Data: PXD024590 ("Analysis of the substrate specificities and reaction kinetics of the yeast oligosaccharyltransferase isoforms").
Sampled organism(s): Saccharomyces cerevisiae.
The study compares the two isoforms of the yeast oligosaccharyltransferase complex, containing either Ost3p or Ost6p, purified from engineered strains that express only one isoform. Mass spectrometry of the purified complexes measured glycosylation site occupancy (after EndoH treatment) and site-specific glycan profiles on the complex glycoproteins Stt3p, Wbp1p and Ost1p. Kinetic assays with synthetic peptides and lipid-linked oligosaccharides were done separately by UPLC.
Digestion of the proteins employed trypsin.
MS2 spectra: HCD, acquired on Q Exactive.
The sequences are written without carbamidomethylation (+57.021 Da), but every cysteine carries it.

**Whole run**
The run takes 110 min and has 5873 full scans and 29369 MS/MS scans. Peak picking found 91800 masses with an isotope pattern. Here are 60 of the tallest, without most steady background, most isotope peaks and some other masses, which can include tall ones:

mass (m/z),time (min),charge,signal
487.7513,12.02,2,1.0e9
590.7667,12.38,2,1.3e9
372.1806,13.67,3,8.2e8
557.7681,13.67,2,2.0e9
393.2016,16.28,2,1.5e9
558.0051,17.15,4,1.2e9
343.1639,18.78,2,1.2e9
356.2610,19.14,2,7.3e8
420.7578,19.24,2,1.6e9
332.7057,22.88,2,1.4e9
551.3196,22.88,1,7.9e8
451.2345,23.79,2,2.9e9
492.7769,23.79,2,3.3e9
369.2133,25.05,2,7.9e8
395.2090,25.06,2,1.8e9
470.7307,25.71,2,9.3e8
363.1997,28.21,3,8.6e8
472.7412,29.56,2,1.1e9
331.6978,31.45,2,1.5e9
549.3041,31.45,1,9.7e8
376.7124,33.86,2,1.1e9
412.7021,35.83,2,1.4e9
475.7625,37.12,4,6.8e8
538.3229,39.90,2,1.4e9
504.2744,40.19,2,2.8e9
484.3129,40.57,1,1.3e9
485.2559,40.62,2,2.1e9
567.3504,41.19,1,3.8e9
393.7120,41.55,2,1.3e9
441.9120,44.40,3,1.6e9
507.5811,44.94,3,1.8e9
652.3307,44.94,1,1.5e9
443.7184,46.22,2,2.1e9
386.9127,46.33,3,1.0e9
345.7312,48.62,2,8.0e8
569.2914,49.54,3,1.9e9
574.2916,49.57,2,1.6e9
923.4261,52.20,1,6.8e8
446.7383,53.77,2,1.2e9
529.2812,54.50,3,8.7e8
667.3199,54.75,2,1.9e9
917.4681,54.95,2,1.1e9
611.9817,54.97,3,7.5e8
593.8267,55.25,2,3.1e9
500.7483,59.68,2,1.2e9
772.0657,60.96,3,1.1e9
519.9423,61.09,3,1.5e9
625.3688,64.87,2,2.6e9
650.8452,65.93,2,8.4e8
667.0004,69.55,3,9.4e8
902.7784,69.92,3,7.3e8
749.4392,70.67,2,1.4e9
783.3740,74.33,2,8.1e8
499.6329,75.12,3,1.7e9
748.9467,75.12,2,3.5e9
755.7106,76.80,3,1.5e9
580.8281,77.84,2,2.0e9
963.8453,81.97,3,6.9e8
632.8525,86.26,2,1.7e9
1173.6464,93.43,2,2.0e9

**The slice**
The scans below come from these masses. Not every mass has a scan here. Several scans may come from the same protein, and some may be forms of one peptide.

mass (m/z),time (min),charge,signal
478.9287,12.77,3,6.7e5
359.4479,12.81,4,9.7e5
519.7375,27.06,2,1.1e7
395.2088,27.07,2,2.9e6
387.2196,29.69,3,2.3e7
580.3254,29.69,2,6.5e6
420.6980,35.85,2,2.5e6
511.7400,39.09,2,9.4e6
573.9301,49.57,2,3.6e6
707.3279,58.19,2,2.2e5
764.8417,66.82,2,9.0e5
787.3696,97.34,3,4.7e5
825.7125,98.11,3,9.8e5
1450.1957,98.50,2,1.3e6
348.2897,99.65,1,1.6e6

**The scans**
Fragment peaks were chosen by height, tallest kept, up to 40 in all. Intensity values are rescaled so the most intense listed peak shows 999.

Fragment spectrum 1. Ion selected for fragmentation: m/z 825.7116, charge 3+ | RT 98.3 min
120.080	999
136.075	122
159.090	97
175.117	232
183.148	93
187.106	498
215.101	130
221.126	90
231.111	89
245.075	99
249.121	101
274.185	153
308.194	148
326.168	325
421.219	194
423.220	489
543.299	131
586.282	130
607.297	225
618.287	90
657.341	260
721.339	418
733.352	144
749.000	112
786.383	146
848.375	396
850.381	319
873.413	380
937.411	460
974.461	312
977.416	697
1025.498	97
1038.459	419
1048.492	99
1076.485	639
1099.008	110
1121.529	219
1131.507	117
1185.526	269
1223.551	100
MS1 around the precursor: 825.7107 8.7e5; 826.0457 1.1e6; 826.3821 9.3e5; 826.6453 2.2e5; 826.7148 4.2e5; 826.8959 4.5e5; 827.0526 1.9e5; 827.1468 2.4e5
Rank 1: DVPPLDYFDEVFTSENWM[Oxidation]VR - 99%
Source protein: Dolichyl-diphosphooligosaccharide--protein glycosyltransferase subunit STT3 (STT3, P39007)
Peak annotations: {"immonium F": 120.08, "y15(2+)": 977.42, "a2": 187.11, "internal PPLD": 423.22, "y7": 937.41, "y8": 1038.46, "y5": 721.34, "y7-64": 873.41, "internal PLD": 326.17, "y6": 850.38, "y8-64": 974.46, "y9": 1185.53, "y5-64": 657.34, "y1": 175.12, "y4": 607.30, "y9-64": 1121.53, "y3": 421.22, "y2": 274.19, "internal PPL": 308.19, "y6-64": 786.38, "internal PPLDYF": 733.35, "y4-64": 543.30, "b2": 215.10, "internal PPLDY": 586.28, "immonium Y": 136.08, "internal FT": 249.12, "internal DE": 245.08, "immonium W": 159.09, "internal FT-28": 221.13, "internal FT-18": 231.11}

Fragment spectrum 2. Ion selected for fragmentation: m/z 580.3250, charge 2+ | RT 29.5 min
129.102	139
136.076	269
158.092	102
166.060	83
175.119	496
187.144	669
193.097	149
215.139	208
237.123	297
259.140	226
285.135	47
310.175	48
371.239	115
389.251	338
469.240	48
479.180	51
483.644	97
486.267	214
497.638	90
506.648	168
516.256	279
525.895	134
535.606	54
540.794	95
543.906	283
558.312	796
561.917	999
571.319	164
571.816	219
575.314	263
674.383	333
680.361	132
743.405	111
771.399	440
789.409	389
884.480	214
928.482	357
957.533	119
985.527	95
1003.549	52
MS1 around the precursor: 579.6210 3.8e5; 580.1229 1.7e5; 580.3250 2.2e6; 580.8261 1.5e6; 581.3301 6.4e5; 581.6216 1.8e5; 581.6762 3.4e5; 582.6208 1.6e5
Rank 1: TLRDVGELTR - 99%
Source protein: Dolichyl-diphosphooligosaccharide--protein glycosyltransferase subunit STT3 (STT3, P39007)
Peak annotations: {"a2": 187.14, "y1": 175.12, "b7": 771.40, "y7": 789.41, "y8-17": 928.48, "y3": 389.25, "y6": 674.38, "y5": 575.31, "y2-17": 259.14, "precursor-17(2+)": 571.82, "b4": 486.27, "b8": 884.48, "b2": 215.14, "precursor-18(2+)": 571.32, "a9": 957.53, "b3": 371.24, "a7": 743.41, "y1-17": 158.09, "b9": 985.53, "b4-17": 469.24}

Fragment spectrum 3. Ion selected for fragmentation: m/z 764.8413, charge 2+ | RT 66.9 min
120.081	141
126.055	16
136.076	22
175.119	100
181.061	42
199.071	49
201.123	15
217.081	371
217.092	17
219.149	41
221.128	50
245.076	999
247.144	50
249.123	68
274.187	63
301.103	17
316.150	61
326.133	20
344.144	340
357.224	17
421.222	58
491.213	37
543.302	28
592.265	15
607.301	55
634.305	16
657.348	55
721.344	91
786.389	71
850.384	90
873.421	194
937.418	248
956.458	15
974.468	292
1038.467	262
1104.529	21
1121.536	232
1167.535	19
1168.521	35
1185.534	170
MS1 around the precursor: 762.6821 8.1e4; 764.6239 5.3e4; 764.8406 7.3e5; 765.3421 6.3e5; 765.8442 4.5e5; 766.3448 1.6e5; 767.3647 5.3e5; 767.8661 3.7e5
Compared with scan 1, this peptide measures about 946.44 Da lighter. Shared peaks include that scan's y2, y3, y4, y5, y6, y7, y8 and y9.
Rank 1: DEVFTSENWM[Oxidation]VR - 99%
Source protein: Dolichyl-diphosphooligosaccharide--protein glycosyltransferase subunit STT3 (STT3, P39007)
Peak annotations: {"b2": 245.08, "a2": 217.08, "b3": 344.14, "y8-64": 974.47, "y8": 1038.47, "y7": 937.42, "y9-64": 1121.54, "y7-64": 873.42, "y9": 1185.53, "immonium F": 120.08, "y1": 175.12, "y5": 721.34, "y6": 850.38, "y6-64": 786.39, "internal FT": 249.12, "y2": 274.19, "a3": 316.15, "y3": 421.22, "y5-64": 657.35, "y4": 607.30, "internal VF": 247.14, "internal FT-28": 221.13, "internal VF-28": 219.15, "b4": 491.21, "y4-64": 543.30, "b3-18": 326.13, "y3-64": 357.22, "b5": 592.27}

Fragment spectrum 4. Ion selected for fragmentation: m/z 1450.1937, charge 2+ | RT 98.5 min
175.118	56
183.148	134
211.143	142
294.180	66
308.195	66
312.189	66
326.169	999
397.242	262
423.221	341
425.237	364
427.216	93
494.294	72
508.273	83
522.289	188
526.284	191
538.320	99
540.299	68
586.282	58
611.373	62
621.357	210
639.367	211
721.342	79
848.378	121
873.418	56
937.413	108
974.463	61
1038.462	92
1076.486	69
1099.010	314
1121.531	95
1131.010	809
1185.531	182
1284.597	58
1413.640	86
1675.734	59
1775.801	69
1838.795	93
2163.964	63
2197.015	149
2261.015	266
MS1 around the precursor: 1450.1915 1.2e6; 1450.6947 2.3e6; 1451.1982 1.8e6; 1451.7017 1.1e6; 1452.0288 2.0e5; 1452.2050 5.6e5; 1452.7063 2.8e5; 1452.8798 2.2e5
Compared with scan 1, this peptide measures about 424.26 Da heavier. Recurring here: scan 1's y1, y5, y7, y8 and y9. Moved by the same mass: scan 1's b2 to 639.37 (b6 here).
Rank 1: ITPLDVPPLDYFDEVFTSENWM[Oxidation]VR - 95%
Source protein: Dolichyl-diphosphooligosaccharide--protein glycosyltransferase subunit STT3 (STT3, P39007)
Peak annotations: {"internal PLD": 326.17, "y18(2+)": 1131.01, "internal PLDV": 425.24, "internal PPLD": 423.22, "y18-64(2+)": 1099.01, "y18": 2261.02, "b6": 639.37, "b6-18": 621.36, "b5-18": 522.29, "y9": 1185.53, "y18-64": 2197.02, "internal PL": 211.14, "internal PL-28": 183.15, "y7": 937.41, "y9-64": 1121.53, "internal TPLD": 427.22, "y14": 1838.80, "y8": 1038.46, "y11": 1413.64, "y5": 721.34, "b5": 540.30, "b3-18": 294.18, "internal PPL": 308.20, "b3": 312.19, "y17": 2163.96, "a6": 611.37, "y8-64": 974.46, "y13": 1675.73, "internal PPLDY": 586.28, "y10": 1284.60, "y7-64": 873.42, "y1": 175.12}

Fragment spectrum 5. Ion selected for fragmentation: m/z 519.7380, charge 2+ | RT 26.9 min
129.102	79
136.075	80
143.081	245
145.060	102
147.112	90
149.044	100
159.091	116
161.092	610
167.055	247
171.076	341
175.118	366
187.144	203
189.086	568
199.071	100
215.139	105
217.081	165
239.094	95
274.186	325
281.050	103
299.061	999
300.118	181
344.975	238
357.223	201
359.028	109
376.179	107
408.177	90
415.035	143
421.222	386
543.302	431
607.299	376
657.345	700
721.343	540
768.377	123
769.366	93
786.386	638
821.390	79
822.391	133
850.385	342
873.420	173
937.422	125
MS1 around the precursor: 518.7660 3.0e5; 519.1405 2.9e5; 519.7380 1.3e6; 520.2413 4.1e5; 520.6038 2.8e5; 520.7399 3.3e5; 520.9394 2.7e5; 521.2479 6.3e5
Compared with scan 3, the neutral mass is about 490.21 Da lighter. Recurring here: scan 3's y1, y2, y3, y4, y5, y6 and y7.
Rank 1: TSENWM[Oxidation]VR - 99%
Source protein: Dolichyl-diphosphooligosaccharide--protein glycosyltransferase subunit STT3 (STT3, P39007)
Peak annotations: {"y5-64": 657.35, "y6-64": 786.39, "a2": 161.09, "b2": 189.09, "y5": 721.34, "y4-64": 543.30, "y3": 421.22, "y4": 607.30, "y1": 175.12, "y6": 850.39, "b2-18": 171.08, "y2": 274.19, "y3-64": 357.22, "b3-18": 300.12, "y7-64": 873.42, "internal SE": 217.08, "y7": 937.42, "immonium W": 159.09, "internal SE-18": 199.07}

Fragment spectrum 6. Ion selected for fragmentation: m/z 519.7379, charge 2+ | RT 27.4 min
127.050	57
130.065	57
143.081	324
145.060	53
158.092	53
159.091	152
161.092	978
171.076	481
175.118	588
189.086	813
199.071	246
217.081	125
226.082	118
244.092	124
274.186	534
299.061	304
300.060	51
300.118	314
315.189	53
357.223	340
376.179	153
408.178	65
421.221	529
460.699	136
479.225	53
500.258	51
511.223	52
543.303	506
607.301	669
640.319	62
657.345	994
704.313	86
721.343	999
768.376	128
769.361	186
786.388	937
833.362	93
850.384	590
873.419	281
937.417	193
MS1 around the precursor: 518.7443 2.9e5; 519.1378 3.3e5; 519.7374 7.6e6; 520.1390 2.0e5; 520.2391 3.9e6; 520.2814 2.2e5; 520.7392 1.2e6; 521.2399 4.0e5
Same precursor as scan 5. Shared peaks include that scan's b2, y1, y2, y3, y4, y5, y6 and y7.
Rank 1: TSENWM[Oxidation]VR - 99%
Source protein: Dolichyl-diphosphooligosaccharide--protein glycosyltransferase subunit STT3 (STT3, P39007)
Peak annotations: {"y5": 721.34, "y5-64": 657.35, "a2": 161.09, "y6-64": 786.39, "b2": 189.09, "y4": 607.30, "y6": 850.38, "y1": 175.12, "y2": 274.19, "y3": 421.22, "y4-64": 543.30, "b2-18": 171.08, "y3-64": 357.22, "b3-18": 300.12, "y7-64": 873.42, "internal SE-18": 199.07, "y7": 937.42, "immonium W": 159.09, "y7-17(2+)": 460.70, "internal SE": 217.08, "internal EN": 244.09, "internal EN-18": 226.08, "y6-17": 833.36, "y5-17": 704.31, "y1-17": 158.09, "precursor-17(2+)": 511.22}

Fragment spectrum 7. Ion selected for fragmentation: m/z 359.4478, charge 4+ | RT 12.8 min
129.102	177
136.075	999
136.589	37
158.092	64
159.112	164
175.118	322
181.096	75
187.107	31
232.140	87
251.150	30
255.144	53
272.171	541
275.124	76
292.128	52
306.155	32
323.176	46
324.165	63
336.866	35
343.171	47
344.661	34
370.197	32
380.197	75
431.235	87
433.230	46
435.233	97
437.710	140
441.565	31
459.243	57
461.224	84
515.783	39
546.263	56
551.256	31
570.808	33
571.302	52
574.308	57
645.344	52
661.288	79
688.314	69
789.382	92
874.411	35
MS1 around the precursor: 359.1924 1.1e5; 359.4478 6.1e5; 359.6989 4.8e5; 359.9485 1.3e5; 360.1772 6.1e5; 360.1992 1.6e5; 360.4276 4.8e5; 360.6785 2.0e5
Rank 1: IYQLKKDDAQGR - 99%
Source protein: Dolichyl-diphosphooligosaccharide--protein glycosyltransferase subunit STT3 (STT3, P39007)
Peak annotations: {"immonium Y": 136.08, "y1": 175.12, "y7": 789.38, "y2": 232.14, "y4": 431.24, "y6": 661.29, "y1-17": 158.09, "y8(2+)": 459.24, "y5": 546.26, "internal YQ": 292.13, "y10-17(2+)": 571.30, "y3-17": 343.17, "y9(2+)": 515.78, "y10-18(2+)": 570.81}

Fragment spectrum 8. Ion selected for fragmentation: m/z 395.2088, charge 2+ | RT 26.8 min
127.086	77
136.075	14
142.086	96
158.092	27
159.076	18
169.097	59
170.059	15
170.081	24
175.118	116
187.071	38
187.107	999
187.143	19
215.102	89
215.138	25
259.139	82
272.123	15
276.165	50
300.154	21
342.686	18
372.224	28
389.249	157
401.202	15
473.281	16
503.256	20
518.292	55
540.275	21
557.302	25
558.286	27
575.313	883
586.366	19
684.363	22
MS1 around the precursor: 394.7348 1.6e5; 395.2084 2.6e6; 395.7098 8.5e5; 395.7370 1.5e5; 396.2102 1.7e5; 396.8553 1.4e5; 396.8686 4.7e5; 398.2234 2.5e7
Relative to scan 2, the neutral mass is about 370.23 Da lighter. Shared peaks include that scan's y1, y3 and y5.
Rank 1: DVGELTR - 99%
Source protein: Dolichyl-diphosphooligosaccharide--protein glycosyltransferase subunit STT3 (STT3, P39007)
Peak annotations: {"a2": 187.11, "y5": 575.31, "y3": 389.25, "y1": 175.12, "b2": 215.10, "y2-17": 259.14, "y4": 518.29, "y2": 276.17, "internal GE": 187.07, "y3-17": 372.22, "y1-17": 158.09, "y5-17": 558.29, "internal LT": 215.14, "y5-18": 557.30, "internal GEL": 300.15, "internal LT-28": 187.14, "internal GE-28": 159.08, "b3": 272.12, "internal GELT": 401.20}

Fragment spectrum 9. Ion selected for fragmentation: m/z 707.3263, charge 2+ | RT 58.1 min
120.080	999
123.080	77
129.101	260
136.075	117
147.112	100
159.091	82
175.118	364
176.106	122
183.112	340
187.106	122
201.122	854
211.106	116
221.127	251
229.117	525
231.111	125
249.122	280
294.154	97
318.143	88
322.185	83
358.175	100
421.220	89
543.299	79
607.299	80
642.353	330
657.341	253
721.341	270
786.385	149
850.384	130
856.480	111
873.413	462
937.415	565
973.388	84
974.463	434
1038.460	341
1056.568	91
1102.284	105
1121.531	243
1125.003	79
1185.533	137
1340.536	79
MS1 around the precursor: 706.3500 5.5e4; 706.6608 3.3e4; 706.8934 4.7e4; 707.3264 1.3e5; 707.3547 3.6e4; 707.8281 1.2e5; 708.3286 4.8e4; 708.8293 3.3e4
Compared with scan 3, the neutral mass is about 115.03 Da lighter. The peaks in common include scan 3's y1, y3, y4, y5, y6, y7, y8 and y9. Moved by the same mass: scan 3's b3 to 229.12 (b2 here).
Rank 1: EVFTSENWM[Oxidation]VR - 99%
Source protein: Dolichyl-diphosphooligosaccharide--protein glycosyltransferase subunit STT3 (STT3, P39007)
Peak annotations: {"immonium F": 120.08, "a2": 201.12, "y7": 937.42, "b2": 229.12, "y7-64": 873.41, "y8-64": 974.46, "y1": 175.12, "y8": 1038.46, "internal FT": 249.12, "y5": 721.34, "y5-64": 657.34, "internal FT-28": 221.13, "y9-64": 1121.53, "y6-64": 786.39, "y9": 1185.53, "y6": 850.38, "internal FT-18": 231.11, "b2-18": 211.11, "b3-18": 358.18, "y3": 421.22, "immonium W": 159.09, "y4": 607.30, "y4-64": 543.30}

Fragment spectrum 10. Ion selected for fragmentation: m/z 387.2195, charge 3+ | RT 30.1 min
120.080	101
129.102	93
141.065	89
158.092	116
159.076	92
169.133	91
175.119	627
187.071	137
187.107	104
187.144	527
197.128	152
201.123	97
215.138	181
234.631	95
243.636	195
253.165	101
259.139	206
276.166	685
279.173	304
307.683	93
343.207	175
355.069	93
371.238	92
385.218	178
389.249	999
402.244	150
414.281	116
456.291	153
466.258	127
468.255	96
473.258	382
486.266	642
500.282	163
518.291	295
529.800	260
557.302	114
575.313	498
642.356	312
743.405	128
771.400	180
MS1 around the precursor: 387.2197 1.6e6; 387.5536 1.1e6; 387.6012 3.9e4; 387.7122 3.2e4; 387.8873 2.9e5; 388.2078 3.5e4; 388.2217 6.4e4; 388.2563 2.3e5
Same neutral mass as scan 2, in a different charge state. Recurring here: that scan's b2, b3, b4, b7, y1, y3 and y5.
Rank 1: TLRDVGELTR - 99%
Source protein: Dolichyl-diphosphooligosaccharide--protein glycosyltransferase subunit STT3 (STT3, P39007)
Peak annotations: {"y3": 389.25, "y2": 276.17, "b4": 486.27, "y1": 175.12, "a2": 187.14, "y5": 575.31, "y8(2+)": 473.26, "b6": 642.36, "y4": 518.29, "y9(2+)": 529.80, "y2-17": 259.14, "b4(2+)": 243.64, "b2": 215.14, "b7": 771.40, "internal LRD": 385.22, "y4-18": 500.28, "b2-18": 197.13, "internal GE": 187.07, "a7": 743.41, "y1-17": 158.09, "y5-18": 557.30, "b4-18": 468.26, "b4-18(2+)": 234.63, "internal GE-28": 159.08, "b3": 371.24}

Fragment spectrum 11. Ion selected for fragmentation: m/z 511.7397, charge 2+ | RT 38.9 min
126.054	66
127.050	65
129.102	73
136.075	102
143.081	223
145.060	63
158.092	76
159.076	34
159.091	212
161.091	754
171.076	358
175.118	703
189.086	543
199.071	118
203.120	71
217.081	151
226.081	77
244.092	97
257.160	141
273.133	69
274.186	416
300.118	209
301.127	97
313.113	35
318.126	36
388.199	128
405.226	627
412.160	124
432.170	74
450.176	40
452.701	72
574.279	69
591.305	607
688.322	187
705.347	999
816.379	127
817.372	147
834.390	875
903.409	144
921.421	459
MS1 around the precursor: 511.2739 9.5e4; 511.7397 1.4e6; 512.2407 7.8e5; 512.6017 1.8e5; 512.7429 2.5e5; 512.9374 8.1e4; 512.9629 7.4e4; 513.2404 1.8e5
Compared with scan 6, this peptide measures about 16.00 Da lighter. Shared peaks include that scan's b2, y1 and y2. Shifted by that mass: scan 6's y3 to 405.23, y4 to 591.31, y5 to 705.35, y6 to 834.39, y7 to 921.42.
Rank 1: TSENWMVR - 99%
Source protein: Dolichyl-diphosphooligosaccharide--protein glycosyltransferase subunit STT3 (STT3, P39007)
Peak annotations: {"y5": 705.35, "y6": 834.39, "a2": 161.09, "y1": 175.12, "y3": 405.23, "y4": 591.31, "b2": 189.09, "y7": 921.42, "y2": 274.19, "b2-18": 171.08, "immonium W": 159.09, "b3-18": 300.12, "y5-17": 688.32, "internal SE": 217.08, "y7-18": 903.41, "y2-17": 257.16, "y3-17": 388.20, "y6-18": 816.38, "internal SE-18": 199.07, "internal NW": 301.13, "internal EN": 244.09, "internal EN-18": 226.08, "y1-17": 158.09, "b4": 432.17, "y7-17(2+)": 452.70, "internal NW-28": 273.13, "y4-17": 574.28, "b3": 318.13}

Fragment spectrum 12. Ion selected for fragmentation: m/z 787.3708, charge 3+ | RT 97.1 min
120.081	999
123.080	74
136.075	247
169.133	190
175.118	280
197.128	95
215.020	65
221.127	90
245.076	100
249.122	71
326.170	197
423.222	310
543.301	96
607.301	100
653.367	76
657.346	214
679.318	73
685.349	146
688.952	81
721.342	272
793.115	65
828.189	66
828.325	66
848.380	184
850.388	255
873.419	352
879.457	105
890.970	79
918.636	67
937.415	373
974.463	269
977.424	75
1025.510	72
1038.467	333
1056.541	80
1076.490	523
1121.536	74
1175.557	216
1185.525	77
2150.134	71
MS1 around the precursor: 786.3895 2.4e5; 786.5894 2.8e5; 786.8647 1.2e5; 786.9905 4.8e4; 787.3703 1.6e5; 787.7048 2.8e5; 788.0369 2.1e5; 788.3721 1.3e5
Relative to scan 1, the neutral mass is about 115.02 Da lighter. Recurring here: that scan's y1, y4, y5, y6, y7, y8, y9 and y15(2+).
Rank 1: VPPLDYFDEVFTSENWM[Oxidation]VR - 98%
Source protein: Dolichyl-diphosphooligosaccharide--protein glycosyltransferase subunit STT3 (STT3, P39007)
Peak annotations: {"immonium F": 120.08, "b9": 1076.49, "y7": 937.42, "y7-64": 873.42, "y8": 1038.47, "internal PPLD": 423.22, "y1": 175.12, "y5": 721.34, "y8-64": 974.46, "y6": 850.39, "immonium Y": 136.08, "b10": 1175.56, "y5-64": 657.35, "internal PLD": 326.17, "a2": 169.13, "b6": 685.35, "y4": 607.30, "internal DE": 245.08, "y4-64": 543.30, "b2": 197.13, "internal FT-28": 221.13, "y9": 1185.53, "y15(2+)": 977.42, "y9-64": 1121.54, "internal FT": 249.12}

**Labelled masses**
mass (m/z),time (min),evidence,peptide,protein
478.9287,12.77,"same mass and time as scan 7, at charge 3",IYQLKKDDAQGR,STT3
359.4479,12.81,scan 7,IYQLKKDDAQGR,STT3
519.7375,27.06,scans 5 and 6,TSENWM[Oxidation]VR,STT3
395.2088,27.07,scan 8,DVGELTR,STT3
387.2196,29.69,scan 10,TLRDVGELTR,STT3
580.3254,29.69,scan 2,TLRDVGELTR,STT3
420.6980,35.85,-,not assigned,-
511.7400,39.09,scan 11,TSENWMVR,STT3
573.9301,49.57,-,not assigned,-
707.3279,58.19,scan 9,EVFTSENWM[Oxidation]VR,STT3
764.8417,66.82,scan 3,DEVFTSENWM[Oxidation]VR,STT3
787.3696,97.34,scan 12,VPPLDYFDEVFTSENWM[Oxidation]VR,STT3
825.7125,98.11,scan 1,DVPPLDYFDEVFTSENWM[Oxidation]VR,STT3
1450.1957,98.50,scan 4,ITPLDVPPLDYFDEVFTSENWM[Oxidation]VR,STT3
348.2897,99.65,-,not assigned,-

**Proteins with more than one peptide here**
- Scans 1, 2, 3, 4, 5, 6, 7, 8, 9, 10, 11 and 12: 9 peptides of Dolichyl-diphosphooligosaccharide--protein glycosyltransferase subunit STT3 (STT3, P39007). These scans cover residues 655-700 of its 718 residues.